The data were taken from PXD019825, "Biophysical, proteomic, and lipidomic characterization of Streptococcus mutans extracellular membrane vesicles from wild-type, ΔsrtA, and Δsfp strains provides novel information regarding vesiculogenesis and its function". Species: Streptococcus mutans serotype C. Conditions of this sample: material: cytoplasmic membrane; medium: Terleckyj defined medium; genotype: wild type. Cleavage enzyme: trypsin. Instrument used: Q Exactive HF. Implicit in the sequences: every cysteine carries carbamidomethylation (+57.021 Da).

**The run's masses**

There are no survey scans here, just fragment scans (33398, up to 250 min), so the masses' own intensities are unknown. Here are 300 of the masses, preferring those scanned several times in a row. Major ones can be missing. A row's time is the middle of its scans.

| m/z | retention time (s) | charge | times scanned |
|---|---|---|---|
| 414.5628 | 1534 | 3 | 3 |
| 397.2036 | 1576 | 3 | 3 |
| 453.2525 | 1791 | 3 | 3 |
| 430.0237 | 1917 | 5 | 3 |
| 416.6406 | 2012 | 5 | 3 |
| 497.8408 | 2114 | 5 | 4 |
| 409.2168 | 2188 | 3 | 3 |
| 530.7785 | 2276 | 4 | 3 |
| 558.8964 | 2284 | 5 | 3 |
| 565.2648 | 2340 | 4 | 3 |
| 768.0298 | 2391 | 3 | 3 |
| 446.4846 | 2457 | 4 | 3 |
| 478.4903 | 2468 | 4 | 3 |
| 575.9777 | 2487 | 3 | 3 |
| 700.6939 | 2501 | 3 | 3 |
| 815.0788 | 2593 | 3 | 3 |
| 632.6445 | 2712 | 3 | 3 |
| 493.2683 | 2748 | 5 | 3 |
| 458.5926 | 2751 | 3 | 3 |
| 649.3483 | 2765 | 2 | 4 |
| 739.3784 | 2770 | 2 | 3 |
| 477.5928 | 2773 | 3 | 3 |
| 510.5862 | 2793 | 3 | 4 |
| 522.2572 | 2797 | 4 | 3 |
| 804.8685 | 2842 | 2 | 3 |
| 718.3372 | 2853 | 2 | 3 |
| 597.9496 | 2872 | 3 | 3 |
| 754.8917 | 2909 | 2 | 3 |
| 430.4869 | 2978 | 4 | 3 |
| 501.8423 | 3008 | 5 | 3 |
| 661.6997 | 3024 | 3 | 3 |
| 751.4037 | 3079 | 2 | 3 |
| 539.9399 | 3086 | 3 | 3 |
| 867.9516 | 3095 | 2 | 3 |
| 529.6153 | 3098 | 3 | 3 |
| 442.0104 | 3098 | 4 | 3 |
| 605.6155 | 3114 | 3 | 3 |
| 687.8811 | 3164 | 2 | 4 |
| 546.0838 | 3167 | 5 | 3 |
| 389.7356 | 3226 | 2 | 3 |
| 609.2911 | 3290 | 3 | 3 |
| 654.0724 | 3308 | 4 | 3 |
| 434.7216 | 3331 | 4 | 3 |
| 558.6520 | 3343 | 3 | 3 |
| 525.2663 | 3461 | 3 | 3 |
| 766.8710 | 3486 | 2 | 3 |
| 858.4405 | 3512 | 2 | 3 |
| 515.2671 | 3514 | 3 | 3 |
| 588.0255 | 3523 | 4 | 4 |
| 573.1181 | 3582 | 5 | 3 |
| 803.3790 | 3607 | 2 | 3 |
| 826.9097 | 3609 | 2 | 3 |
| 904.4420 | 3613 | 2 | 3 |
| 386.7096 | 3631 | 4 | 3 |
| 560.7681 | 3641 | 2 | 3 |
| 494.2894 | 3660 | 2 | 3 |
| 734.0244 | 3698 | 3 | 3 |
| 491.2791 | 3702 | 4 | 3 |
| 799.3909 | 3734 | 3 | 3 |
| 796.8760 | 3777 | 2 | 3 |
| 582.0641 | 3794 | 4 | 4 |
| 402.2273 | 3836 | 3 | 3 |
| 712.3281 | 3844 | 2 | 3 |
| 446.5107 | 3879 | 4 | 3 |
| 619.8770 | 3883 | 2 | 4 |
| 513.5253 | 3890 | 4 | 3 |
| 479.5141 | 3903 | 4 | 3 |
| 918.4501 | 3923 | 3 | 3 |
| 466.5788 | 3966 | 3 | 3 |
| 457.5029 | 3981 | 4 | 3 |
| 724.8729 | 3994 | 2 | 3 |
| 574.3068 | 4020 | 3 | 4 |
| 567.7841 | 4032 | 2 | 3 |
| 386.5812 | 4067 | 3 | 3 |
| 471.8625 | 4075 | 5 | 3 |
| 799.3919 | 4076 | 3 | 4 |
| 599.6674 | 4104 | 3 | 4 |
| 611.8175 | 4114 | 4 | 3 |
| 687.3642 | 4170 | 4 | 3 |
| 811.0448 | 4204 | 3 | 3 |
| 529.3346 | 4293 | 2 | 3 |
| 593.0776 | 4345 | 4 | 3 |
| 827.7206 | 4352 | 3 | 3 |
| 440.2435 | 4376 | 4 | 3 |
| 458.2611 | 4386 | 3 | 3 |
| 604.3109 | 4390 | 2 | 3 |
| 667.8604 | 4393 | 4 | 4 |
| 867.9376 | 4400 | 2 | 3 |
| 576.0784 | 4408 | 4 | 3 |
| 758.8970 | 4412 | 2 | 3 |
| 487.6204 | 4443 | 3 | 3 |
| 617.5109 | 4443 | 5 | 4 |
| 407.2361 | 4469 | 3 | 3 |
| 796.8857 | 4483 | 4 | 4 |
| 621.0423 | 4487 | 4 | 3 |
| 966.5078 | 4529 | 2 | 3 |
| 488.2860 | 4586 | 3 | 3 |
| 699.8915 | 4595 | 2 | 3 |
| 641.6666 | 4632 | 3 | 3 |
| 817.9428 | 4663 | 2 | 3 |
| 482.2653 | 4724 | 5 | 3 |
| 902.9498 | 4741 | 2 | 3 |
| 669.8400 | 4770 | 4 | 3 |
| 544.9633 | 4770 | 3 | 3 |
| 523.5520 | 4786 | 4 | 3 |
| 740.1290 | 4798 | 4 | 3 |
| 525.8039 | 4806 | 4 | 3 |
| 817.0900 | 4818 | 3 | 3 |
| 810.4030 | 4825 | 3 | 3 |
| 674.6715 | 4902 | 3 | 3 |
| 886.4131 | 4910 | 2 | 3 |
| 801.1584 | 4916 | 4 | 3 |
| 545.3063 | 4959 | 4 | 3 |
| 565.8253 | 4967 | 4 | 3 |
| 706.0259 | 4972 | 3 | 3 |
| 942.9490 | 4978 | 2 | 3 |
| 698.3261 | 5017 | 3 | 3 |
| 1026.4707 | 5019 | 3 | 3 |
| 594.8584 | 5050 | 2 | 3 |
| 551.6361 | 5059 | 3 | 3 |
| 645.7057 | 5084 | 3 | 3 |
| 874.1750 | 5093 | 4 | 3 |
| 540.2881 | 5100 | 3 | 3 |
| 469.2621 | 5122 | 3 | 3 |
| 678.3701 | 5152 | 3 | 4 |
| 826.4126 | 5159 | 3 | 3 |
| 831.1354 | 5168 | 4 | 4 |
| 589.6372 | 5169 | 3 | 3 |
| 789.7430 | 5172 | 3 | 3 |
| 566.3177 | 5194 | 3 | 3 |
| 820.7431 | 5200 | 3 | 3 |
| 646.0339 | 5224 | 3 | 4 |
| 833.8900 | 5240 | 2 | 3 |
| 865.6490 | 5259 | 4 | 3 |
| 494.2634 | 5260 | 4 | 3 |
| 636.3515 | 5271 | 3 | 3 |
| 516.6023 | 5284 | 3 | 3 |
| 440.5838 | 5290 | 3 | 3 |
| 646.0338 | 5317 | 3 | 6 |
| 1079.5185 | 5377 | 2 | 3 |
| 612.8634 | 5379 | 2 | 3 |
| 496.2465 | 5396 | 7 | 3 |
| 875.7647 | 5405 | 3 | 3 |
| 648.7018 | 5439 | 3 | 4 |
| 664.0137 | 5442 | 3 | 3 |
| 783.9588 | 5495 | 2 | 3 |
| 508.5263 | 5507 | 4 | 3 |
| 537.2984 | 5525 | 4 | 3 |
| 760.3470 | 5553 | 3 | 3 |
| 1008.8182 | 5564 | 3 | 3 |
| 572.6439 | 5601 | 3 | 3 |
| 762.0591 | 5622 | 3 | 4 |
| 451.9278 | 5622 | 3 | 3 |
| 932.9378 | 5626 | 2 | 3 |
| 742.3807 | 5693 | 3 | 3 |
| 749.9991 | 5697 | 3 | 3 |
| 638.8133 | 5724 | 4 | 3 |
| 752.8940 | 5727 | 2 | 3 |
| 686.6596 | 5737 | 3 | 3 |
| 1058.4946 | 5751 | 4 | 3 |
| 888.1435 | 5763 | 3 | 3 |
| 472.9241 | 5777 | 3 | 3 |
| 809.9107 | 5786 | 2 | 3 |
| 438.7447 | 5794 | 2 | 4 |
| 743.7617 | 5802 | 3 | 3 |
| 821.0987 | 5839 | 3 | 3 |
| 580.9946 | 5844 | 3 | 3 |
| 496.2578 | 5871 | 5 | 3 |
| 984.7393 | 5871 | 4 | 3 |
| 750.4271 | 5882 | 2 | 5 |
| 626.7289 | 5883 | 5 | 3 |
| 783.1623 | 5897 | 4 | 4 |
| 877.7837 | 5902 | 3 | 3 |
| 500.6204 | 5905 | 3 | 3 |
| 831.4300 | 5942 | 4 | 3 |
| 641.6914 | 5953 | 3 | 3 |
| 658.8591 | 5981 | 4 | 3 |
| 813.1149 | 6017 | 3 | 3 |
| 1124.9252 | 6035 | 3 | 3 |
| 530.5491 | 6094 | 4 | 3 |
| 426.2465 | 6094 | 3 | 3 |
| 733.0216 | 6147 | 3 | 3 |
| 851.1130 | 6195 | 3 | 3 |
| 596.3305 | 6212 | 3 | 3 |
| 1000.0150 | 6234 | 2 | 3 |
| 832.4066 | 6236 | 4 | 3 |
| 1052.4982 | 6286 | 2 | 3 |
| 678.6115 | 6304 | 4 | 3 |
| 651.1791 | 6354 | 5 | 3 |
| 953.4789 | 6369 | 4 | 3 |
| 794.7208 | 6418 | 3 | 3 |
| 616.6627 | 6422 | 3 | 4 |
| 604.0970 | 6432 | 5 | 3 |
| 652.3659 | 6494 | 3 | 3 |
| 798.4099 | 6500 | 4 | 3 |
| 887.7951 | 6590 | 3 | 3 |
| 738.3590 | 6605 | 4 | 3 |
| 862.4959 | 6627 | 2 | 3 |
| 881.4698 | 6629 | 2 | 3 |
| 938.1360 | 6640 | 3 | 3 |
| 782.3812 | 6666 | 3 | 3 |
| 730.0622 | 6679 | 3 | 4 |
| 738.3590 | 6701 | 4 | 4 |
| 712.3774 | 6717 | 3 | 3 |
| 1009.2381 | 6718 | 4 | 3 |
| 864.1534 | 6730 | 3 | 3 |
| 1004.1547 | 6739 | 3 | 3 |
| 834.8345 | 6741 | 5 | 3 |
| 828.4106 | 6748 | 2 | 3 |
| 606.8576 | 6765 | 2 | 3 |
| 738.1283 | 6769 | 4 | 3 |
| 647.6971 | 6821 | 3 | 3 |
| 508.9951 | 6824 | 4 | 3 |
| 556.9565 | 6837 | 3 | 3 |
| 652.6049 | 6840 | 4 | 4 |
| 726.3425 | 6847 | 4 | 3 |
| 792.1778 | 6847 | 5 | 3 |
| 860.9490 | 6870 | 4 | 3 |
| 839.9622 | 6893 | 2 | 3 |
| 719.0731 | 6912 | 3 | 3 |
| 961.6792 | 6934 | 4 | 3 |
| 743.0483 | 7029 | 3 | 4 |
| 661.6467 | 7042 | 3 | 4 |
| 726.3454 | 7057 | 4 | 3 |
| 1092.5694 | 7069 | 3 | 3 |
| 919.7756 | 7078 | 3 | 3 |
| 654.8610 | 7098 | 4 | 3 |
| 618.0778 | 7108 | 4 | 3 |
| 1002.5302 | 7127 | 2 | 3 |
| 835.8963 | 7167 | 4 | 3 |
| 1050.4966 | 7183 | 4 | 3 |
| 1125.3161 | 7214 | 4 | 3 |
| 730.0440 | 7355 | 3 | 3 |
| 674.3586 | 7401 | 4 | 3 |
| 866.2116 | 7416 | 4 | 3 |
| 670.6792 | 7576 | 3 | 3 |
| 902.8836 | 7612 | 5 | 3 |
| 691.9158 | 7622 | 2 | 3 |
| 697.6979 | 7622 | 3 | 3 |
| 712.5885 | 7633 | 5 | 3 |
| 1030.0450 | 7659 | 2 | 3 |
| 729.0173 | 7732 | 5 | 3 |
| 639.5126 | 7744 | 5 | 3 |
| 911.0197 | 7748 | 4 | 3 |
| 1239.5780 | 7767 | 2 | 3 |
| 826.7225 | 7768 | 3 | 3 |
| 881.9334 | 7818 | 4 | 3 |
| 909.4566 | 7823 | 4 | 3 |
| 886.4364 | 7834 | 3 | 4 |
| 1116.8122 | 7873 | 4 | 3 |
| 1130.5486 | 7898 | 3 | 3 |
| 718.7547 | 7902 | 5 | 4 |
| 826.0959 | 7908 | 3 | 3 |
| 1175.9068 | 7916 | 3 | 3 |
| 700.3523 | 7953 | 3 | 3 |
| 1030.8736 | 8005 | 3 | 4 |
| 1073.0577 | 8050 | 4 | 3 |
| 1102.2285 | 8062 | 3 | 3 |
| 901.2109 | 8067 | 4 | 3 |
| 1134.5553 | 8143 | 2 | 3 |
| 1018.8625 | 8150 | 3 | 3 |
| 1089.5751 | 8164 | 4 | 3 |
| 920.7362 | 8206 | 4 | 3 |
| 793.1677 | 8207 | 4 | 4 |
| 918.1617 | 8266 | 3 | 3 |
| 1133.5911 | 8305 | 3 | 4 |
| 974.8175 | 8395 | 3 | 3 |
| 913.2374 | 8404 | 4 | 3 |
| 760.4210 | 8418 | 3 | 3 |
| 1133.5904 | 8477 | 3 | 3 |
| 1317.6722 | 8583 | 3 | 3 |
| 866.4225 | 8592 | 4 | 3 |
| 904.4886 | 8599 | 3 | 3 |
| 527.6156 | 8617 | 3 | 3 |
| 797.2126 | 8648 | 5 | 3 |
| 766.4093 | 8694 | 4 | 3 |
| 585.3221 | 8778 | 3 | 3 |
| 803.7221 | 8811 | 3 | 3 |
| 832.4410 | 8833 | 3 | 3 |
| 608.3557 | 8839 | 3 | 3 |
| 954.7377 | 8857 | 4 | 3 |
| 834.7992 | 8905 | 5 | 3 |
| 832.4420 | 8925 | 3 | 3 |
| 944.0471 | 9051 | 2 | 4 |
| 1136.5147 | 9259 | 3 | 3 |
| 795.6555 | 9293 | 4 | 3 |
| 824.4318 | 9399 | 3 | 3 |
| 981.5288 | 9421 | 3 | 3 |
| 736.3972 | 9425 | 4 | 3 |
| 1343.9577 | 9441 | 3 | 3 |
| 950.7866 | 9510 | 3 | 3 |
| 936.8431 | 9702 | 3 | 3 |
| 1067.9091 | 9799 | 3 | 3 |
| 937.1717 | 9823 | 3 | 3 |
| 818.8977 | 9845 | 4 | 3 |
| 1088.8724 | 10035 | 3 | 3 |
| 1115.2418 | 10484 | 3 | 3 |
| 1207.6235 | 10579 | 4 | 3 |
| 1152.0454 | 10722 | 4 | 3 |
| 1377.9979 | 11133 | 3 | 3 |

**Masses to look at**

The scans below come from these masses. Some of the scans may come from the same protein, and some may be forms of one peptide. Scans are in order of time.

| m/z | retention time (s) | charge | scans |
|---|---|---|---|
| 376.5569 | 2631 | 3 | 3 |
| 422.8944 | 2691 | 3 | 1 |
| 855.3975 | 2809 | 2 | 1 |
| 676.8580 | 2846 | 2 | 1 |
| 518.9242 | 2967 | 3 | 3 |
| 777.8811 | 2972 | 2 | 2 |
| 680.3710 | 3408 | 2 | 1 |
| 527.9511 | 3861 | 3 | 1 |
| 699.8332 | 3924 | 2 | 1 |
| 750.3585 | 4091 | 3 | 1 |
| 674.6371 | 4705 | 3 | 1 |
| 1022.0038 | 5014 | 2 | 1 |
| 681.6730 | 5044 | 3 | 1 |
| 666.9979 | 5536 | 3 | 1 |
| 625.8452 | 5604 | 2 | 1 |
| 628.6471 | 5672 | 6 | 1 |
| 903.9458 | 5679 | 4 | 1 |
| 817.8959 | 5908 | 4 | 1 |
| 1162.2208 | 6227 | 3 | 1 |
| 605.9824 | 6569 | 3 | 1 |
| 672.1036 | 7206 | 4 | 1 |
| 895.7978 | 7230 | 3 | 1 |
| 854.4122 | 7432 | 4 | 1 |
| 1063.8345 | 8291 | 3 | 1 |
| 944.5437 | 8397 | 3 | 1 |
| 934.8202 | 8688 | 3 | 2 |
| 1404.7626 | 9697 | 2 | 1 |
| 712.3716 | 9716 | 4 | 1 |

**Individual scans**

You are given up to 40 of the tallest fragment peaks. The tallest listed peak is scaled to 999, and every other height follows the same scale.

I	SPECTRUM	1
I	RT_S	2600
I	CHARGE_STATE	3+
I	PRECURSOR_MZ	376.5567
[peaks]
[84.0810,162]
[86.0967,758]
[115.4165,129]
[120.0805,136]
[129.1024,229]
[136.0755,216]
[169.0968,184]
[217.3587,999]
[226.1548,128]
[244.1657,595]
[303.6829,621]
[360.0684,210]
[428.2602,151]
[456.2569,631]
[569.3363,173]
Assignments: 86.0967 immonium L/I | 456.2569 b4 | 244.1657 y2 | 129.1024 y1-H2O | 169.0968 PA internal | 569.3363 b5 | 84.0810 immonium K-NH3 | 428.2602 a4 | 120.0805 b2-NH3^2 | 226.1548 y2-H2O
Top hit: VRAELPAFPK
How sure: fairly confident, 90%

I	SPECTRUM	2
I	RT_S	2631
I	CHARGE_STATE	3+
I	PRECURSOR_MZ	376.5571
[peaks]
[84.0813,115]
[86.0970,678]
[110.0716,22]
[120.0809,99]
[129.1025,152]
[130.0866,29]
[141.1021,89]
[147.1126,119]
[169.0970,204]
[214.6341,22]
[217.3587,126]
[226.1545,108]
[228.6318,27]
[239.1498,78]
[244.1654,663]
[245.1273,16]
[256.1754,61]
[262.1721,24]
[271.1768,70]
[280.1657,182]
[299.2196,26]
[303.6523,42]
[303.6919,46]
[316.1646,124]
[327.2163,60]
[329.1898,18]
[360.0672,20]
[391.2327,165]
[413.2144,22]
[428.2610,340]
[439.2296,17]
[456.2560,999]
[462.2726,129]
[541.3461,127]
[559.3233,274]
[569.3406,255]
The same precursor as scan 1. Recurring here: scan 1's b4, b5 and y2.
Assignments: 456.2560 b4 | 86.0970 immonium L/I | 244.1654 y2 | 428.2610 a4 | 559.3233 y5 | 569.3406 b5 | 169.0970 PA internal | 280.1657 y5^2 | 391.2327 y3 | 129.1025 y1-H2O | 462.2726 y4 | 541.3461 a5 | 316.1646 PAF internal | 147.1126 y1 | 84.0813 immonium K-NH3 | 226.1545 y2-H2O | 120.0809 b2-NH3^2 | 141.1021 PA-CO internal | 239.1498 b2-NH3 | 256.1754 b2 | 327.2163 b3 | 130.0866 y1-NH3 | 228.6318 b4^2 | 299.2196 a3 | 439.2296 b4-NH3 | 245.1273 FP internal
Top hit: VRAELPAFPK
How sure: confident, 99%

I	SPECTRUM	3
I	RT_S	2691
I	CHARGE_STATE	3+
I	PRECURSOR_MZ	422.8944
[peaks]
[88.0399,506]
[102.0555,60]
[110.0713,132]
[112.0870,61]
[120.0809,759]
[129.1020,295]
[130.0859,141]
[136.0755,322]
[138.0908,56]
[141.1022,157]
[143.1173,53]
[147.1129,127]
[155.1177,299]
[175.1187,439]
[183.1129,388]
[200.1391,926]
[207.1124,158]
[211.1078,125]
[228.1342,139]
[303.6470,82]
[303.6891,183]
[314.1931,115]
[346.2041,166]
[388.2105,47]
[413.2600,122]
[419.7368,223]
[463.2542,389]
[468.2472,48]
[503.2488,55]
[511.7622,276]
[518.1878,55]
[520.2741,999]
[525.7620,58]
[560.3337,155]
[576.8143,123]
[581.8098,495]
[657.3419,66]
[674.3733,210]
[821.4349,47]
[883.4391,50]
Assignments: 520.2741 y8^2 | 200.1391 a2 | 120.0809 immonium F | 175.1187 y1 | 463.2542 y7^2 | 511.7622 y8-NH3^2 | 419.7368 y6^2 | 674.3733 y5-NH3 | 346.2041 y5^2 | 560.3337 y4-NH3 | 228.1342 b2 | 211.1078 b2-NH3 | 576.8143 y9^2 | 413.2600 y3-NH3 | 314.1931 y2-NH3 | 112.0870 immonium R-NH3 | 821.4349 y6-NH3
Top hit: NLNSFNFVRR
How sure: confident, 99%

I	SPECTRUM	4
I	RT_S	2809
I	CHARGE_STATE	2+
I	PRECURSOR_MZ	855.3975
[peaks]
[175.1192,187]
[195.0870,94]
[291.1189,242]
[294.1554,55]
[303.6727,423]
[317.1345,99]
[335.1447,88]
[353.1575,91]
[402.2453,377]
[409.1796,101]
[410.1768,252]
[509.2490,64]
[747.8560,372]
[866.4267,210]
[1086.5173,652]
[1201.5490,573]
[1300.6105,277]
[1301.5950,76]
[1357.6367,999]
Assignments: 1357.6367 y12 | 1086.5173 y9 | 1201.5490 y10 | 402.2453 y3 | 747.8560 y13^2 | 1300.6105 y11 | 410.1768 b4 | 866.4267 y7 | 175.1192 y1 | 409.1796 HGVD internal | 195.0870 HG internal | 353.1575 b3 | 335.1447 b3-H2O | 509.2490 b5 | 294.1554 HGV internal
Top hit: NTHGVDGYSYVDLNR
How sure: confident, 99%

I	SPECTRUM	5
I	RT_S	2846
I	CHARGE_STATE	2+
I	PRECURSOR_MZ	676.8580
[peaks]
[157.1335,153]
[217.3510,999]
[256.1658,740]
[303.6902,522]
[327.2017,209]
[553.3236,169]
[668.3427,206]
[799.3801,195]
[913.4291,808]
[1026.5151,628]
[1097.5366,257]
Assignments: 913.4291 y7 | 256.1658 b3 | 1026.5151 y8 | 1097.5366 y9 | 327.2017 b4 | 668.3427 y5 | 799.3801 y6 | 553.3236 y4
Top hit: AALALNMDIHQR
How sure: confident, 99%

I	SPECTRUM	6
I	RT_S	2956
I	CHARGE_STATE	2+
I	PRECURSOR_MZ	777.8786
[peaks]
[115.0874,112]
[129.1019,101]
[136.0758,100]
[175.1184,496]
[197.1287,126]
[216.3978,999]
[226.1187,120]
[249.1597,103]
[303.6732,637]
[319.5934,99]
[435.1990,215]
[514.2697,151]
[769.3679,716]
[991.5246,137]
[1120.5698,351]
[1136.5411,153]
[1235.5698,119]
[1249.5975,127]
Assignments: 769.3679 prec-NH3^2 | 175.1184 y1 | 1120.5698 y10 | 435.1990 b3 | 1136.5411 b10 | 991.5246 y9 | 1249.5975 b11 | 1235.5698 y11 | 136.0758 immonium Y
Top hit: RYDEATGETLLMR
How sure: fairly confident, 90%

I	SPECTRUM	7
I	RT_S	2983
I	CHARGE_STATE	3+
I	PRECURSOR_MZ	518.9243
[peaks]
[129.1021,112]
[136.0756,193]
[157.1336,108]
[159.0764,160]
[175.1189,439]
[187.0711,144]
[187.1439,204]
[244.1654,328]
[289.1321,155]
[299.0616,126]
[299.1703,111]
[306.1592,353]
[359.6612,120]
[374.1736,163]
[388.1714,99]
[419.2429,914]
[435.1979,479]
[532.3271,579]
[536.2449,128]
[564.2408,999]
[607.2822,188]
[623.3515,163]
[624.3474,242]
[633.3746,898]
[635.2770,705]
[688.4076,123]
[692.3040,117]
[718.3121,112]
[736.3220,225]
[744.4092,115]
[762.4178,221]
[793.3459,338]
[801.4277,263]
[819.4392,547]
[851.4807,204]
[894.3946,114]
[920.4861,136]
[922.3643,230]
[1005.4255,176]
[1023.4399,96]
Assignments: 564.2408 b4 | 419.2429 y3 | 633.3746 y5 | 635.2770 b5 | 532.3271 y4 | 819.4392 y7 | 435.1979 b3 | 175.1189 y1 | 306.1592 y2 | 793.3459 b7 | 801.4277 y7-H2O | 736.3220 b6 | 762.4178 y6 | 136.0756 immonium Y | 607.2822 a5 | 1005.4255 b9-H2O | 159.0764 TG internal | 289.1321 y2-NH3 | 187.0711 GE internal | 920.4861 y8 | 536.2449 a4 | 359.6612 b6-H2O^2 | 744.4092 y6-H2O | 718.3121 b6-H2O | 388.1714 b7-H2O^2 | 1023.4399 b9
Top hit: RYDEATGETLLMR
How sure: confident, 99%

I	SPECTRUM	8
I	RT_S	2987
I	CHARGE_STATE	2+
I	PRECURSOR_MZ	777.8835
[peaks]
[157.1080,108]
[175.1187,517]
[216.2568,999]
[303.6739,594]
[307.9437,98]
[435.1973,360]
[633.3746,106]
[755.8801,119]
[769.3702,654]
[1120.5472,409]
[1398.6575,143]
Same neutral mass as scan 7, at another charge and at about the same time. Shared peaks include that scan's b3, y1 and y5.
Assignments: 769.3702 prec-NH3^2 | 175.1187 y1 | 435.1973 b3 | 1398.6575 y12 | 157.1080 y1-H2O | 633.3746 y5
Top hit: RYDEATGETLLMR
How sure: fairly confident, 90%

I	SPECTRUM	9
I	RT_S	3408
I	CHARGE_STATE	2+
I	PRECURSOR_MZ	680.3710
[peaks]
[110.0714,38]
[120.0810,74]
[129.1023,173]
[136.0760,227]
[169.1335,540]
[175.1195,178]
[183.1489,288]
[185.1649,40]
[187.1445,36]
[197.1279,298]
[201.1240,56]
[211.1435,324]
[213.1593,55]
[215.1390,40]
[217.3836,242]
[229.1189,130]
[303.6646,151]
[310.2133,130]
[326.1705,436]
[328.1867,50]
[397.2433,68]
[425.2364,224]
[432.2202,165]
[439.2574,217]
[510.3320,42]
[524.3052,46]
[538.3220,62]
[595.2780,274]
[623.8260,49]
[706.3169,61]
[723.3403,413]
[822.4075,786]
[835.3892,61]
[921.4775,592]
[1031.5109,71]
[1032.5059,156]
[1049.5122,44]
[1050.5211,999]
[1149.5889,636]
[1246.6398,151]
Assignments: 1050.5211 y9 | 822.4075 y7 | 1149.5889 y10 | 921.4775 y8 | 169.1335 PV-CO internal | 326.1705 PVE internal | 723.3403 y6 | 211.1435 b2 | 197.1279 PV internal | 183.1489 a2 | 595.2780 y5 | 136.0760 immonium Y | 425.2364 PVEV internal | 439.2574 b4 | 175.1195 y1 | 432.2202 y4 | 1032.5059 y9-H2O | 1246.6398 y11 | 229.1189 VE internal | 310.2133 b3 | 538.3220 b5 | 706.3169 y6-NH3 | 201.1240 VE-CO internal | 328.1867 VEV internal | 623.8260 y11^2 | 524.3052 PVEVV internal | 510.3320 a5
Top hit: LPVEVVQYGAER
How sure: fairly confident, 90%

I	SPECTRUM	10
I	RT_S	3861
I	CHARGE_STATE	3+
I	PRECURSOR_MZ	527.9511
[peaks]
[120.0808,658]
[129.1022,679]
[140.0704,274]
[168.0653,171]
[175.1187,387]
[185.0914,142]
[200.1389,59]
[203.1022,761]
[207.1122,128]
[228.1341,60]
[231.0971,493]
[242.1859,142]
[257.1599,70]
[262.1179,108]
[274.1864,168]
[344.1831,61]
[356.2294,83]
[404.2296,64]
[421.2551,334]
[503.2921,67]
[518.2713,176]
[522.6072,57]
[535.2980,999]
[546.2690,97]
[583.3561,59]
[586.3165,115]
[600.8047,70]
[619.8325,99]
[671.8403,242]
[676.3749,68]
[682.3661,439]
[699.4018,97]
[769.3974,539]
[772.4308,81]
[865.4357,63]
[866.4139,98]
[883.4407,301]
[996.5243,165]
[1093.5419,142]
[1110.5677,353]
Assignments: 535.2980 y4 | 203.1022 a2 | 120.0808 immonium F | 769.3974 y6 | 231.0971 b2 | 682.3661 y5 | 175.1187 y1 | 1110.5677 y9 | 421.2551 y3 | 883.4407 y7 | 518.2713 y4-NH3 | 274.1864 y2 | 996.5243 y8 | 1093.5419 y9-NH3 | 242.1859 LK internal | 586.3165 b5 | 262.1179 FN internal | 619.8325 y10^2 | 866.4139 y7-NH3 | 699.4018 b6 | 356.2294 LKN internal | 257.1599 y2-NH3 | 676.3749 y11^2 | 404.2296 y3-NH3 | 865.4357 y7-H2O | 344.1831 b3 | 228.1341 NL internal | 200.1389 NL-CO internal
Top hit: TELKNLNSFNFVR
How sure: confident, 99%

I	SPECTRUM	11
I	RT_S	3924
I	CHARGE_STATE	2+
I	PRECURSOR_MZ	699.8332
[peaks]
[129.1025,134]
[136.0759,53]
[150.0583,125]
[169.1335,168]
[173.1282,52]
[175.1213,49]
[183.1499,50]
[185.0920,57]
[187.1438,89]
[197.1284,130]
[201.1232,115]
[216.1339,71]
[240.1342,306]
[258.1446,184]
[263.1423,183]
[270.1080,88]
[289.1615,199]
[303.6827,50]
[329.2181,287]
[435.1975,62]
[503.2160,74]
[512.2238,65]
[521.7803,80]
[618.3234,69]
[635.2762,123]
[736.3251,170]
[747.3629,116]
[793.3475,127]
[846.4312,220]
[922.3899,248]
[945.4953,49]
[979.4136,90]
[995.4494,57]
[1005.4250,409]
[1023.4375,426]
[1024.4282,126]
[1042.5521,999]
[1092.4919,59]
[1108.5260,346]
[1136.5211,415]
Relative to scan 7, the neutral mass is about 156.10 Da lighter. Shared peaks include that scan's b3, b5, b6, b7 and b9. Shifted by that mass: scan 7's y2 to 150.0583 (y1 here), y3 to 263.1423 (y2 here).
Assignments: 1023.4375 b9 | 1136.5211 b10 | 1005.4250 b9-H2O | 1108.5260 a10 | 922.3899 b8 | 263.1423 y2 | 736.3251 b6 | 793.3475 b7 | 150.0583 y1 | 635.2762 b5 | 503.2160 b9-H2O^2 | 512.2238 b9^2 | 435.1975 b3 | 995.4494 a9 | 136.0759 immonium Y
Top hit: RYDEATGETLLM
How sure: confident, 99%

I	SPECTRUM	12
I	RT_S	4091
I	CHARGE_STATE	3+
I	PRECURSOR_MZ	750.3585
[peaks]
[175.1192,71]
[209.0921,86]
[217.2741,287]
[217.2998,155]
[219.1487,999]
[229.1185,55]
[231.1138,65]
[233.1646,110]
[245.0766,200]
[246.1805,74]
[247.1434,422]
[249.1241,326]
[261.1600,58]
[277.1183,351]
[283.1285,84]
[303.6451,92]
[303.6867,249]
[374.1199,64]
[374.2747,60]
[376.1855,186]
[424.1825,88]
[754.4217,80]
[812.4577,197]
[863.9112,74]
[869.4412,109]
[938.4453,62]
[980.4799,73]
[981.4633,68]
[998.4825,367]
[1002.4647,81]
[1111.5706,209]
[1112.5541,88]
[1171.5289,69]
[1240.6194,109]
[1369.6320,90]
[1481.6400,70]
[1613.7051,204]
Assignments: 219.1487 a2 | 247.1434 b2 | 998.4825 y8 | 277.1183 FE internal | 249.1241 FE-CO internal | 1111.5706 y9 | 1613.7051 y13 | 245.0766 DE internal | 376.1855 b3 | 233.1646 FL-CO internal | 1240.6194 y10 | 869.4412 y7 | 424.1825 FEF internal | 1002.4647 b16^2 | 754.4217 y6 | 246.1805 y2 | 863.9112 y14^2 | 980.4799 y8-H2O | 981.4633 y8-NH3 | 374.1199 DEE internal | 374.2747 y3 | 261.1600 FL internal | 229.1185 LD internal
Top hit: VFEFLDEEEIEDENHKVK
How sure: confident, 99%

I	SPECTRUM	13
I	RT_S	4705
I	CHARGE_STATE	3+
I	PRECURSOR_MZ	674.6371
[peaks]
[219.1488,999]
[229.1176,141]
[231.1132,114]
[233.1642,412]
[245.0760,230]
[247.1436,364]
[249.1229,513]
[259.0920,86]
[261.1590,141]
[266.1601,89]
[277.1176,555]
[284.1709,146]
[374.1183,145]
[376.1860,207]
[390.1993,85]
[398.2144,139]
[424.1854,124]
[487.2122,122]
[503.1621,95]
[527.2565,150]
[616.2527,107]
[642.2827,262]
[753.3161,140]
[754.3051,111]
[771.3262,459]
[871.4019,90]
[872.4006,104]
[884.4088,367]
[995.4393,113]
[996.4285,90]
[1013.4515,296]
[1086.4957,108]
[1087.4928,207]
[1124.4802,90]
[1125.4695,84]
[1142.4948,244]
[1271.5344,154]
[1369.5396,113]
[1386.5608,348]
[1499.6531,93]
Against scan 12, this peptide measures about 227.16 Da lighter. The peaks in common include that scan's b2 and b3. Moved by the same mass: that scan's y6 to 527.2565 (y4 here), y7 to 642.2827 (y5 here), y8 to 771.3262 (y6 here), y9 to 884.4088 (y7 here), y10 to 1013.4515 (y8 here).
Assignments: 219.1488 a2 | 277.1176 FE internal | 249.1229 FE-CO internal | 771.3262 y6 | 233.1642 FL-CO internal | 884.4088 y7 | 247.1436 b2 | 1386.5608 y11 | 1013.4515 y8 | 642.2827 y5 | 1142.4948 y9 | 245.0760 DE internal | 376.1860 b3 | 1271.5344 y10 | 527.2565 y4 | 284.1709 y2 | 374.1183 DEE internal | 261.1590 FL internal | 229.1176 LD internal | 753.3161 y6-H2O | 398.2144 y3 | 424.1854 FEF internal | 995.4393 y8-H2O | 1369.5396 y11-NH3 | 754.3051 y6-NH3 | 503.1621 DEEE internal | 1499.6531 y12 | 1124.4802 y9-H2O | 996.4285 y8-NH3 | 266.1601 y2-H2O | 259.0920 EE internal | 390.1993 EFL internal | 1125.4695 y9-NH3
Top hit: VFEFLDEEEIEDENHK
How sure: confident, 99%

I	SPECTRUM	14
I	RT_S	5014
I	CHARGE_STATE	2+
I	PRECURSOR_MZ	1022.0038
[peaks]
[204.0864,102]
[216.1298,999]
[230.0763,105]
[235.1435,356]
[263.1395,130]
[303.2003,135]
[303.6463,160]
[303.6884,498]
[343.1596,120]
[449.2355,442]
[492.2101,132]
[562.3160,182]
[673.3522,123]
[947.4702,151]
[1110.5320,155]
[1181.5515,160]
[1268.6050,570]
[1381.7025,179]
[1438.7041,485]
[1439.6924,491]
Assignments: 216.1298 y2-H2O | 1268.6050 y12 | 1438.7041 y14 | 449.2355 y4 | 235.1435 a2 | 562.3160 y5 | 1381.7025 y13 | 1181.5515 y11 | 1110.5320 y10 | 947.4702 y9 | 492.2101 b4 | 263.1395 b2 | 673.3522 y6-NH3 | 343.1596 NDL internal | 230.0763 ND internal
Top hit: YVNDLGLSAYDAAQLTNSK
How sure: confident, 99%

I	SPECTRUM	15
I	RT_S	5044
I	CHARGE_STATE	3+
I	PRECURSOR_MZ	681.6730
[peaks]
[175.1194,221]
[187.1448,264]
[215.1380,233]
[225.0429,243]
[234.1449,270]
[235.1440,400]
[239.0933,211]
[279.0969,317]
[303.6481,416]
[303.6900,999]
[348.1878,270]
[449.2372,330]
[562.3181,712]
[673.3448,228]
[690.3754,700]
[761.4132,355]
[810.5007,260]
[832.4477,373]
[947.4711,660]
Same neutral mass as scan 14, in a different charge state. Shared peaks include that scan's y4, y5 and y9.
Assignments: 562.3181 y5 | 690.3754 y6 | 947.4711 y9 | 235.1440 a2 | 832.4477 y8 | 761.4132 y7 | 449.2372 y4 | 279.0969 YD internal | 348.1878 y3 | 234.1449 y2 | 187.1448 LT-CO internal | 215.1380 LT internal | 673.3448 y6-NH3
Top hit: YVNDLGLSAYDAAQLTNSK
How sure: fairly confident, 90%

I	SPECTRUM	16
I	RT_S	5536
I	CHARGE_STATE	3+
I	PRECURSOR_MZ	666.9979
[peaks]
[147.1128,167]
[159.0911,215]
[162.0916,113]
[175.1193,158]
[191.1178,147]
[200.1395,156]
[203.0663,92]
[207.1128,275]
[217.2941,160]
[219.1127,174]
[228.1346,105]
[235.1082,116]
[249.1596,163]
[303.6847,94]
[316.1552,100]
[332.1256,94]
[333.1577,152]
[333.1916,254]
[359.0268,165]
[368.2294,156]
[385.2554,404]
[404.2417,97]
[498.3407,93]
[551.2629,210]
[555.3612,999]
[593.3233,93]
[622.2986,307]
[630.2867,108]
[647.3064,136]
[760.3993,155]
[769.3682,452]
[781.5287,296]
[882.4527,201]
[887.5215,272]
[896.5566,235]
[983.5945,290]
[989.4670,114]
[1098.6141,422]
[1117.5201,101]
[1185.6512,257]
Assignments: 769.3682 y6 | 622.2986 y5 | 333.1916 y2 | 159.0911 immonium W | 551.2629 y4 | 882.4527 y7 | 147.1128 y1 | 760.3993 b6 | 989.4670 b8 | 630.2867 b5-NH3 | 1117.5201 b9
Top hit: KQFENLNDQLFASMWK
How sure: confident, 99%

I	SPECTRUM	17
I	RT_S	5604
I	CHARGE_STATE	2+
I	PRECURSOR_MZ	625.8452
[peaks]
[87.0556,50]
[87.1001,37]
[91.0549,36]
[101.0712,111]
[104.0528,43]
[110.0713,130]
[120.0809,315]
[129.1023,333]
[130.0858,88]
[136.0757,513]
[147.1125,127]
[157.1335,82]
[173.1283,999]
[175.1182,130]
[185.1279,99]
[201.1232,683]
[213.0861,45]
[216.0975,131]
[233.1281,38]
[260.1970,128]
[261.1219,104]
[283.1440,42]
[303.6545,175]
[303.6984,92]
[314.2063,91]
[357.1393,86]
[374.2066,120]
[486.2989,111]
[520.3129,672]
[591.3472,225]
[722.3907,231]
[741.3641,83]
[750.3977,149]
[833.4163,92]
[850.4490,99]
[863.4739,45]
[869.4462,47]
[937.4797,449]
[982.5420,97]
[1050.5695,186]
Assignments: 173.1283 a2 | 201.1232 b2 | 520.3129 y4 | 136.0757 immonium Y | 937.4797 y8 | 129.1023 y1-H2O | 722.3907 y6 | 591.3472 y5 | 1050.5695 y9 | 216.0975 SQ internal | 260.1970 y2 | 147.1125 y1 | 374.2066 PYL internal | 101.0712 immonium Q | 261.1219 PY internal | 850.4490 y7 | 833.4163 y7-NH3 | 314.2063 b3 | 130.0858 y1-NH3 | 104.0528 immonium M | 233.1281 PY-CO internal
Top hit: SLLSQMAPYLK
How sure: confident, 99%

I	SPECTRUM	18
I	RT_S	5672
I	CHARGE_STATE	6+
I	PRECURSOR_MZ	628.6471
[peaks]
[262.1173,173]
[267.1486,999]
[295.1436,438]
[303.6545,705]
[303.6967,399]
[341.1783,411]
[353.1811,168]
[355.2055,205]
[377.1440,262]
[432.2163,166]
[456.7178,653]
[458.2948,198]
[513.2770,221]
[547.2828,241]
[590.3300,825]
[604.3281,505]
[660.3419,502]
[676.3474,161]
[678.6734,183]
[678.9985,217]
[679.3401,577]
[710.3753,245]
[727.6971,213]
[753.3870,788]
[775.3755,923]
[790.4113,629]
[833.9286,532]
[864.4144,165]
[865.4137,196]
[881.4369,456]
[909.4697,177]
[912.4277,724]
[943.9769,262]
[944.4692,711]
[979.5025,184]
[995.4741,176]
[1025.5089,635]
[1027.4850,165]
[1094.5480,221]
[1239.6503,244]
Assignments: 267.1486 FF-CO internal | 775.3755 y7 | 912.4277 y8 | 456.7178 y8^2 | 1025.5089 y9 | 790.4113 y14^2 | 833.9286 y15^2 | 660.3419 y6 | 881.4369 b8-NH3 | 295.1436 FF internal | 341.1783 PDK internal | 377.1440 NFD internal | 943.9769 y17^2 | 710.3753 b6-NH3 | 1239.6503 y11 | 547.2828 b10-H2O^2 | 513.2770 y5 | 1094.5480 b10-NH3 | 727.6971 y19^3 | 355.2055 y3 | 979.5025 b9-H2O | 678.6734 y18^3 | 262.1173 NF internal | 353.1811 b3-H2O
Top hit: QLEKVEGNVNFDNVFFGYSPDKTIIHDFSAHAK
How sure: fairly confident, 90%

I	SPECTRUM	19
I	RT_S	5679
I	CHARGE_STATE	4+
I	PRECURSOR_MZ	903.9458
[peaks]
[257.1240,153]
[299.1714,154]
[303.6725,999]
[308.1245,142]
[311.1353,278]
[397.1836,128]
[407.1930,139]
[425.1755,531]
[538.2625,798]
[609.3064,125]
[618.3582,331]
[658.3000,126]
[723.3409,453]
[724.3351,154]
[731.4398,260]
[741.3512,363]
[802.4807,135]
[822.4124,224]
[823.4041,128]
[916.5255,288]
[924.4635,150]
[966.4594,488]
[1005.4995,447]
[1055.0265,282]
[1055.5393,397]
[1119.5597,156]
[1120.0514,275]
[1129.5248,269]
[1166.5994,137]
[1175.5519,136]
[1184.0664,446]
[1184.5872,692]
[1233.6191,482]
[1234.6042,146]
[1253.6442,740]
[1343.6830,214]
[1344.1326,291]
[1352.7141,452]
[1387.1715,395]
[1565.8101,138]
Assignments: 538.2625 b5-NH3 | 1253.6442 y11 | 425.1755 b4-NH3 | 966.4594 b10-H2O | 1233.6191 y22^2 | 723.3409 b7-H2O | 1352.7141 y12 | 1005.4995 y18^2 | 1184.0664 y21^2 | 1387.1715 y25^2 | 741.3512 b7 | 618.3582 y5 | 916.5255 y8 | 1055.0265 y19^2 | 311.1353 b3-NH3 | 1129.5248 b11-H2O | 731.4398 y6 | 822.4124 b8-H2O | 1343.6830 y24^2 | 1119.5597 y20^2 | 299.1714 ANL internal | 724.3351 b7-NH3 | 257.1240 b2 | 308.1245 SGY internal | 407.1930 VSGY internal | 1565.8101 y14 | 1166.5994 y10 | 1175.5519 y21-NH3^2 | 802.4807 y7 | 823.4041 b8-NH3 | 609.3064 b6-NH3
Top hit: QQANLADVSGYVEEVYSGHNVVSSYNAIQQSKK
How sure: confident, 99%

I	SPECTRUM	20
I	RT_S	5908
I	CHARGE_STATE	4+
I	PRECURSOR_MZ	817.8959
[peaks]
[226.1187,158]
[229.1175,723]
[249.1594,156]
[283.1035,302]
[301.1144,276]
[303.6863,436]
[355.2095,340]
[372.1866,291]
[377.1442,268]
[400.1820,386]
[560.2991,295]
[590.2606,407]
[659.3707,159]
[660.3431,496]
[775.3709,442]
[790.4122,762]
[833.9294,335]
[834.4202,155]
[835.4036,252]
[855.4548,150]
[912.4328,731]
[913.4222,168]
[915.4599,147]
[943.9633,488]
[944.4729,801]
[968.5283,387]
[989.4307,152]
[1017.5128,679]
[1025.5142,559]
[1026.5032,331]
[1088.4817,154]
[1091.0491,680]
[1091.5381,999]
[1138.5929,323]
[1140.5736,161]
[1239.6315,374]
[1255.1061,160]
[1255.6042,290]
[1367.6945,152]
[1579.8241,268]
Against scan 18, the neutral mass is about 498.28 Da lighter. Recurring here: scan 18's y6, y7, y8, y9, y11, y14^2, y15^2 and y17^2.
Assignments: 944.4729 y17^2 iso1 | 790.4122 y14^2 | 912.4328 y8 | 229.1175 b2 | 1091.0491 y19^2 | 1017.5128 y18^2 | 1025.5142 y9 | 660.3431 y6 | 943.9633 y17^2 | 775.3709 y7 | 400.1820 b4 | 1239.6315 y11 | 355.2095 y3 | 833.9294 y15^2 | 1138.5929 y10 | 283.1035 EGN-H2O internal | 372.1866 a4 | 1255.6042 y22^2 iso1 | 301.1144 EGN internal | 1579.8241 y14 | 377.1442 NFD internal | 1140.5736 y20^2 | 1255.1061 y22^2 | 989.4307 b9 | 915.4599 y16^2
Top hit: VEGNVNFDNVFFGYSPDKTIIHDFSAHAK
How sure: confident, 99%

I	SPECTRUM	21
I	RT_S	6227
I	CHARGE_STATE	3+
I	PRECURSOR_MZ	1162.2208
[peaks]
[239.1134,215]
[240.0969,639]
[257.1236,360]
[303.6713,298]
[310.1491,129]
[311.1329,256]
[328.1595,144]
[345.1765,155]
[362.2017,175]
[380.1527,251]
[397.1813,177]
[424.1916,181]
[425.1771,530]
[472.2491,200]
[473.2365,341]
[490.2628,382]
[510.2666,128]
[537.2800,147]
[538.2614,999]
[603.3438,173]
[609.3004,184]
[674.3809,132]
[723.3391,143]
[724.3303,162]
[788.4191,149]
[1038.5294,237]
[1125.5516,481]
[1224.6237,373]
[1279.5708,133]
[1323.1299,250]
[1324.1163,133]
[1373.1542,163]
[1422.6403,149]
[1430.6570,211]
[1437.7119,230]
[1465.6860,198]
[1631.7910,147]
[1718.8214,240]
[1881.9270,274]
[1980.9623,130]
Relative to scan 19, the neutral mass is about 128.11 Da lighter. The peaks in common include that scan's b2. Moved by the same mass: scan 19's y7 to 674.3809 (y6 here), y8 to 788.4191 (y7 here), y11 to 1125.5516 (y10 here), y12 to 1224.6237 (y11 here), y14 to 1437.7119 (y13 here).
Assignments: 538.2614 b5-NH3 | 240.0969 b2-NH3 | 425.1771 b4-NH3 | 1125.5516 y10 | 490.2628 y4 | 1224.6237 y11 | 257.1236 b2 | 473.2365 y4-NH3 | 1881.9270 y17 | 311.1329 b3-NH3 | 1323.1299 y24^2 | 1718.8214 y16 | 1038.5294 y9 | 1437.7119 y13 | 239.1134 b2-H2O | 472.2491 y4-H2O | 1465.6860 y27^2 | 609.3004 b6-NH3 | 424.1916 b4-H2O | 362.2017 y3 | 603.3438 y5 | 724.3303 b7-NH3 | 345.1765 y3-NH3 | 788.4191 y7 | 537.2800 b5-H2O | 1631.7910 y15 | 328.1595 b3 | 723.3391 b7-H2O | 674.3809 y6 | 1980.9623 y18 | 310.1491 b3-H2O
Top hit: QQANLADVSGYVEEVYSGHNVVSSYNAIQQSK
How sure: confident, 99%

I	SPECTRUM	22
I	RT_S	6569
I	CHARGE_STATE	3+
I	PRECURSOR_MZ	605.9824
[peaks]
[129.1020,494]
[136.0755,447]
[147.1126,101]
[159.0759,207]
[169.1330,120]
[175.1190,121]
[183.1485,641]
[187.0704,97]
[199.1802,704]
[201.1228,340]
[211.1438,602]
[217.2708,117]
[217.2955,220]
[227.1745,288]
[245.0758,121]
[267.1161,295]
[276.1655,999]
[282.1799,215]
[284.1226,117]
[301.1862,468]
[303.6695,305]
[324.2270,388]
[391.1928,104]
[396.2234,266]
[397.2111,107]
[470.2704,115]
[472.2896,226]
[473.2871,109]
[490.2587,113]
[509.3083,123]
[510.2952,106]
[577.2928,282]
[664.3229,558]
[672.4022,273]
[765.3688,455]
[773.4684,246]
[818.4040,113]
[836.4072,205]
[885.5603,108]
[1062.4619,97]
Assignments: 276.1655 y2 | 664.3229 y6 | 765.3688 y7 | 324.2270 PLL internal | 577.2928 y5 | 282.1799 APL internal | 159.0759 a2 | 836.4072 y8 | 175.1190 y1 | 284.1226 b3 | 490.2587 y4 | 818.4040 y8-H2O | 397.2111 b4 | 510.2952 b5 | 391.1928 y3 | 1062.4619 y10-H2O | 187.0704 b2
Top hit: DAPLLILDEATSSVDTR
How sure: confident, 99%

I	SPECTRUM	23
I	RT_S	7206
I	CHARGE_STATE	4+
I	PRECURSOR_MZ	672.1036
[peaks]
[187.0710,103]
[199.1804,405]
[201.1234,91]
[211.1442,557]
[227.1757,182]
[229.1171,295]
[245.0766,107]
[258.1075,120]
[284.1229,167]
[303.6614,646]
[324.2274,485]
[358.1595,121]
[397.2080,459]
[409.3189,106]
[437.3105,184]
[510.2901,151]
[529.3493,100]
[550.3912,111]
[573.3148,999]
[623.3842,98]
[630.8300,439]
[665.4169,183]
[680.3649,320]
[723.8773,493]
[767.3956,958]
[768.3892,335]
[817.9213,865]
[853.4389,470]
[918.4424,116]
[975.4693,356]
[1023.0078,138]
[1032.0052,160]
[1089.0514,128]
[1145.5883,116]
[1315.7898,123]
Against scan 22, the neutral mass is about 869.46 Da heavier. Shared peaks include that scan's b2, b3, b4 and b5.
Assignments: 573.3148 y9^2 | 767.3956 y13^2 | 817.9213 y14^2 | 211.1442 PL internal | 723.8773 y12^2 | 324.2274 PLL internal | 853.4389 y15^2 | 397.2080 b4 | 630.8300 y10^2 | 199.1804 LL-CO internal | 975.4693 y17^2 | 680.3649 y11^2 | 229.1171 LD internal | 437.3105 PLLI internal | 227.1757 LL internal | 284.1229 b3 | 1032.0052 y18^2 | 510.2901 b5 | 1023.0078 y18-H2O^2 | 358.1595 LDE internal | 550.3912 PLLIL internal | 245.0766 DE internal | 187.0710 b2 | 529.3493 y4 | 623.3842 b6 | 201.1234 LD-CO internal
Top hit: DAPLLILDEATSSVDTRTEELIQR
How sure: confident, 99%

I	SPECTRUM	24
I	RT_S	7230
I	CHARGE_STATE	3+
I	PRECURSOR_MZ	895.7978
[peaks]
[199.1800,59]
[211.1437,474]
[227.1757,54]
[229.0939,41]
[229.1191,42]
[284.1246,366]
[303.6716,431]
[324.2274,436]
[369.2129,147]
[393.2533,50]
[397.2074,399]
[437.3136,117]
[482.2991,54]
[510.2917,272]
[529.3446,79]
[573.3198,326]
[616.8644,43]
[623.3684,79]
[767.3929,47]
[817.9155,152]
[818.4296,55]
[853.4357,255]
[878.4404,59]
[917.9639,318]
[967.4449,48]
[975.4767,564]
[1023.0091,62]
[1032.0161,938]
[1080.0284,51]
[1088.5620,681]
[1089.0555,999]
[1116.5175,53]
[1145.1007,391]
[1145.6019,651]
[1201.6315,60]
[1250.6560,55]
Same neutral mass as scan 23, at another charge and at about the same time. Recurring here: that scan's b5, y4, y9^2, y13^2, y14^2, y15^2, y17^2 and y18^2.
Assignments: 1089.0555 y19^2 iso1 | 1032.0161 y18^2 | 1088.5620 y19^2 | 1145.6019 y20^2 iso1 | 975.4767 y17^2 | 211.1437 PL internal | 324.2274 PLL internal | 397.2074 b4 | 1145.1007 y20^2 | 284.1246 b3 | 573.3198 y9^2 | 917.9639 y16^2 | 510.2917 b5 | 853.4357 y15^2 | 817.9155 y14^2 | 369.2129 a4 | 437.3136 PLLI internal | 623.3684 b6 | 529.3446 y4 | 1023.0091 y18-H2O^2 | 1201.6315 y21^2 | 199.1800 LL-CO internal | 227.1757 LL internal | 482.2991 a5 | 1080.0284 y19-NH3^2 | 767.3929 y13^2 | 229.1191 LD internal
Top hit: DAPLLILDEATSSVDTRTEELIQR
How sure: fairly confident, 90%

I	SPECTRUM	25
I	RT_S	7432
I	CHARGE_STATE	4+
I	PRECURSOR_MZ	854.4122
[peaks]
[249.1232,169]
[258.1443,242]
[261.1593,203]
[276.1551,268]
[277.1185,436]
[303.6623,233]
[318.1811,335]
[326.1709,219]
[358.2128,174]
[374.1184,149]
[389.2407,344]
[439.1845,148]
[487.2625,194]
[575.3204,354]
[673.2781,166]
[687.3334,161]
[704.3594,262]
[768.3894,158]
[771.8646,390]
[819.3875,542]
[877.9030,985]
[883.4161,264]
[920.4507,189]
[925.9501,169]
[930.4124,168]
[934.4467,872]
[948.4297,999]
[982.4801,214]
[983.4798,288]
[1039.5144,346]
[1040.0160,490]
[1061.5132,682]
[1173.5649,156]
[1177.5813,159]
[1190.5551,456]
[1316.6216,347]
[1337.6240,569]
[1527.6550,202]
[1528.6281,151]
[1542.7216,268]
Assignments: 948.4297 y7 | 877.9030 b15^2 | 934.4467 b16^2 | 1061.5132 y8 | 1337.6240 y10 | 819.3875 y6 | 1040.0160 b18^2 iso1 | 1190.5551 y9 | 277.1185 FE internal | 771.8646 b13^2 | 575.3204 y4 | 1316.6216 b11 | 1039.5144 b18^2 | 389.2407 y3 | 1542.7216 b13 | 276.1551 y2 | 704.3594 y5 | 258.1443 y2-H2O | 326.1709 PDL internal | 261.1593 IF internal | 358.2128 PIF internal | 249.1232 FE-CO internal | 930.4124 y7-H2O | 687.3334 b7 | 374.1184 EDE internal | 439.1845 PEPD internal
Top hit: VKEGSADYRYFPEPDLPIFEIEDEWIEK
How sure: confident, 99%

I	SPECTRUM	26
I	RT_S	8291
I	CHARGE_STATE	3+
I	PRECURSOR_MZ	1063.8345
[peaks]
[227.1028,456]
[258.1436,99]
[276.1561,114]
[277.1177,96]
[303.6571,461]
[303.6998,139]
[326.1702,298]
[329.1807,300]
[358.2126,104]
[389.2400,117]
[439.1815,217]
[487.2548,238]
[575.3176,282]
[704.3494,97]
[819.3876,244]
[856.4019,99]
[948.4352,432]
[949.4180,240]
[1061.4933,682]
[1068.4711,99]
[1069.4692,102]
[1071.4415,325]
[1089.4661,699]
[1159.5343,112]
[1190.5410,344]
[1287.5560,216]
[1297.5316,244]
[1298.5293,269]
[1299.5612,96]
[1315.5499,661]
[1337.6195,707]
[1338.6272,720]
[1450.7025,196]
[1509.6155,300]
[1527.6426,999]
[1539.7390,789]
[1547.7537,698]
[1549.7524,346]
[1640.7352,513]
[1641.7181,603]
Assignments: 1527.6426 b13 | 1338.6272 y10 iso1 | 1337.6195 y10 | 1089.4661 b9 | 1547.7537 y12 | 1315.5499 b11 | 1640.7352 b14 | 227.1028 PE internal | 948.4352 y7 | 1190.5410 y9 | 1071.4415 b9-H2O | 1509.6155 b13-H2O | 326.1702 PDL internal | 575.3176 y4 | 1298.5293 b11-NH3 | 819.3876 y6 | 1297.5316 b11-H2O | 487.2548 PIFE internal | 439.1815 PEPD internal | 1287.5560 a11 | 1450.7025 y11 | 389.2400 y3 | 276.1561 y2 | 358.2126 PIF internal | 258.1436 y2-H2O | 704.3494 y5 | 277.1177 FE internal
Top hit: EGSADYRYFPEPDLPIFEIEDEWIEK at M+2
How sure: confident, 99%

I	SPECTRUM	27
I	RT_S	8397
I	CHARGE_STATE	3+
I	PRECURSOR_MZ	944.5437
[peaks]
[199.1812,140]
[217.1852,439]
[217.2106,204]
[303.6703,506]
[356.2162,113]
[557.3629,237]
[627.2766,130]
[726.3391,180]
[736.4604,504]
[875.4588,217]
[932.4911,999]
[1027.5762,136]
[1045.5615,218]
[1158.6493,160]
Assignments: 932.4911 y9 | 736.4604 b7 | 557.3629 y5 | 1045.5615 y10 | 875.4588 y8 | 1158.6493 y11 | 199.1812 a2 | 356.2162 b3
Top hit: LLEPLGITPNQGEVLVILGSCAPLSLK
How sure: fairly confident, 90%

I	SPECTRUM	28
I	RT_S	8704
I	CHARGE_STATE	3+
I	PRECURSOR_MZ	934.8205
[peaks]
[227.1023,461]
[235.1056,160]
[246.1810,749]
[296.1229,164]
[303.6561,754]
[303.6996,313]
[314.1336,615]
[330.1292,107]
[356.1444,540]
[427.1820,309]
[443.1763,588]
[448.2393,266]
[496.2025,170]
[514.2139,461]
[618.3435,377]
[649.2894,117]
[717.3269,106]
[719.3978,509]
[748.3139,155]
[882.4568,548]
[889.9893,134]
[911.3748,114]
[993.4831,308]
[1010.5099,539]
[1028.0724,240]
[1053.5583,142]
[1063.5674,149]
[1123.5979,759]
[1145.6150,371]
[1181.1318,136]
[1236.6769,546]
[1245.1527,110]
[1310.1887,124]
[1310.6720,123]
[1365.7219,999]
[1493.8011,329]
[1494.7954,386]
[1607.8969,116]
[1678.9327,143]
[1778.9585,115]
Assignments: 1365.7219 y12 | 1123.5979 y10 | 246.1810 y2 | 314.1336 b3 | 443.1763 b4 | 882.4568 y8 | 1236.6769 y11 | 356.1444 PEE internal | 1010.5099 y9 | 719.3978 y7 | 227.1023 PE internal | 514.2139 b5 | 1494.7954 y13 iso1 | 618.3435 y6 | 1493.8011 y13 | 427.1820 PEEA internal | 993.4831 y9-NH3 | 448.2393 y4 | 1028.0724 y18^2 | 496.2025 b5-H2O | 296.1229 b3-H2O | 235.1056 AY internal | 748.3139 b7 | 889.9893 y16^2 | 911.3748 b8 | 1245.1527 y22^2 | 330.1292 EEA internal
Top hit: SPEEAYAYLTALKEIIQYTGISDVK
How sure: confident, 99%

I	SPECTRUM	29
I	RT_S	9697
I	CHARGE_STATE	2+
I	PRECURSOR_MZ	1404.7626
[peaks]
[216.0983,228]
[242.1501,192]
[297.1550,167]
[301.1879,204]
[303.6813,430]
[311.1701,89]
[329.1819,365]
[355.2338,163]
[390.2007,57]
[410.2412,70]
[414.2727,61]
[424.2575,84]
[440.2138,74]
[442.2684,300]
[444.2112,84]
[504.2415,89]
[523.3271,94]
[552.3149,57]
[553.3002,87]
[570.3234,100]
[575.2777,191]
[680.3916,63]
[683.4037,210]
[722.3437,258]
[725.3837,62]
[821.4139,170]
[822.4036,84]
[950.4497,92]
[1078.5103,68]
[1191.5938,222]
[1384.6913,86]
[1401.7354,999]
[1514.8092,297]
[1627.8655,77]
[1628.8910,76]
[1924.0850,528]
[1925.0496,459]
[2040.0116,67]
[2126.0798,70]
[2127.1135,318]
Assignments: 1401.7354 y12 | 1924.0850 y17 | 329.1819 b4 | 442.2684 b5 | 1514.8092 y13 | 722.3437 y6 | 216.0983 b3 | 1191.5938 y10 | 683.4037 b7 | 301.1879 a4 | 242.1501 IQ internal | 575.2777 y5 | 821.4139 y7 | 297.1550 PAQ internal | 355.2338 LIQ internal | 570.3234 b6 | 523.3271 PAQLL internal | 950.4497 y8 | 504.2415 y4 | 311.1701 b4-H2O | 553.3002 b6-NH3 | 1384.6913 y12-NH3 | 424.2575 b5-H2O | 444.2112 QISD internal | 410.2412 PAQL internal | 2126.0798 y19 | 1078.5103 y9 | 414.2727 a5 | 552.3149 b6-H2O | 390.2007 y3
Top hit: SAGLIQISDPAQLLPIIQEVFANNEK
How sure: confident, 99%

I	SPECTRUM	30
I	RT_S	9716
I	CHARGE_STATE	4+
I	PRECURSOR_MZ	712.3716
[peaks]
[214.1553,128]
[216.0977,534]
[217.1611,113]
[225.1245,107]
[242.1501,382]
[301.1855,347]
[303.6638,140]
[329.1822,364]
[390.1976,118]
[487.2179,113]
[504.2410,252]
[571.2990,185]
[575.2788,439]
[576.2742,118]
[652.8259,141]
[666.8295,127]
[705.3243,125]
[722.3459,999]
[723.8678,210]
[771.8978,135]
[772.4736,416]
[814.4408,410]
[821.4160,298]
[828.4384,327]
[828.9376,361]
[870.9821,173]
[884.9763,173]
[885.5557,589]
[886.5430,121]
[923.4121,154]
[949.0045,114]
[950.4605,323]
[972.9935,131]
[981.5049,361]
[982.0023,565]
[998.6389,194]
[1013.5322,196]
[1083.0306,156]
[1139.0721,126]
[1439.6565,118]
Assignments: 722.3459 y6 | 216.0977 b3 | 575.2788 y5 | 242.1501 IQ internal | 329.1822 b4 | 301.1855 a4 | 950.4605 y8 | 821.4160 y7 | 504.2410 y4 | 923.4121 b9 | 214.1553 IQ-CO internal | 1139.0721 y20^2 | 705.3243 y6-NH3 | 390.1976 y3 | 487.2179 y4-NH3
Top hit: SAGLIQISDPAQLLPIIQEVFANNEK + a calcium ion in place of two protons (+37.947 Da) (site open)
How sure: tentative, 40%
Other candidates: something else - tentative, 60%

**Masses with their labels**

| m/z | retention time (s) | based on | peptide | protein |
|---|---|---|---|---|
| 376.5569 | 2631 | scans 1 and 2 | VRAELPAFPK | gatB |
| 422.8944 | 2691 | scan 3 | NLNSFNFVRR | gatB |
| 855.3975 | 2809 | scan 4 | NTHGVDGYSYVDLNR | a variant or close relative of gatB |
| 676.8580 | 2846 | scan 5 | AALALNMDIHQR | gatB |
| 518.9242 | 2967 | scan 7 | RYDEATGETLLMR | gatB |
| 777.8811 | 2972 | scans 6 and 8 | RYDEATGETLLMR | gatB |
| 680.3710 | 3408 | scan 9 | LPVEVVQYGAER | rpiA |
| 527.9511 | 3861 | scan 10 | TELKNLNSFNFVR | gatB |
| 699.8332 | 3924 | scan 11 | RYDEATGETLLM | gatB |
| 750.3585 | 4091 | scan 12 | VFEFLDEEEIEDENHKVK | ABC transporter ATP-binding protein (A0AAX1K4F0) |
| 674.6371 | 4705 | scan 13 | VFEFLDEEEIEDENHK | ABC transporter ATP-binding protein (A0AAX1K4F0) |
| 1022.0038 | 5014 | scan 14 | YVNDLGLSAYDAAQLTNSK | a variant or close relative of gatB |
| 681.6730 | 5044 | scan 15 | YVNDLGLSAYDAAQLTNSK | a variant or close relative of gatB |
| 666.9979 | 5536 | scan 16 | KQFENLNDQLFASMWK | ABC transporter ATP-binding protein (A0AAX1K4F0) |
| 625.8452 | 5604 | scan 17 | SLLSQMAPYLK | ABC transporter ATP-binding protein (A0AAX1K4F0) |
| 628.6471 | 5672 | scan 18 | QLEKVEGNVNFDNVFFGYSPDKTIIHDFSAHAK | ABC transporter ATP-binding protein (A0AAX1K4F0) |
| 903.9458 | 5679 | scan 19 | QQANLADVSGYVEEVYSGHNVVSSYNAIQQSKK | ABC transporter ATP-binding protein (A0AAX1K4F0) |
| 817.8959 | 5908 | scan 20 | VEGNVNFDNVFFGYSPDKTIIHDFSAHAK | ABC transporter ATP-binding protein (A0AAX1K4F0) |
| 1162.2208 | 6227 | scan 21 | QQANLADVSGYVEEVYSGHNVVSSYNAIQQSK | ABC transporter ATP-binding protein (A0AAX1K4F0) |
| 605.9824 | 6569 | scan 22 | DAPLLILDEATSSVDTR | ABC transporter ATP-binding protein (A0AAX1K4F0) |
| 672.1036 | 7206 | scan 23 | DAPLLILDEATSSVDTRTEELIQR | ABC transporter ATP-binding protein (A0AAX1K4F0) |
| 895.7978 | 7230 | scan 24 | DAPLLILDEATSSVDTRTEELIQR | ABC transporter ATP-binding protein (A0AAX1K4F0) |
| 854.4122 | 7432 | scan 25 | VKEGSADYRYFPEPDLPIFEIEDEWIEK | gatB |
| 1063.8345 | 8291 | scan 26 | EGSADYRYFPEPDLPIFEIEDEWIEK at M+2 | gatB |
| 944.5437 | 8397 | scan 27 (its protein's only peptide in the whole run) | LLEPLGITPNQGEVLVILGSCAPLSLK | MarR family transcriptional regulator (A0AAX1K131) (rests on one peptide) |
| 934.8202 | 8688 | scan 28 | SPEEAYAYLTALKEIIQYTGISDVK | gatB |
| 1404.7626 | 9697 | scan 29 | SAGLIQISDPAQLLPIIQEVFANNEK | gatB |
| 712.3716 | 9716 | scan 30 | SAGLIQISDPAQLLPIIQEVFANNEK, carrying a calcium ion in place of two protons (+37.947 Da) at an undetermined site (only a guess) | gatB, if the peptide is right |

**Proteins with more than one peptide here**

- Scans 1, 2, 3, 4, 5, 6, 7, 8, 10, 11, 14, 15, 25, 26, 28 and 29: 12 peptides of Aspartyl/glutamyl-tRNA(Asn/Gln) amidotransferase subunit B (gatB, Q8DSG6) or of its close relatives. Scan 30 may belong here too.
- Scans 12, 13, 16, 17, 18, 19, 20, 21, 22, 23 and 24: 10 peptides of ABC transporter ATP-binding protein (IGS65_003580, A0AAX1K4F0). These scans cover residues 7-17, 196-243, 318-368 and 497-520 of its 584 residues.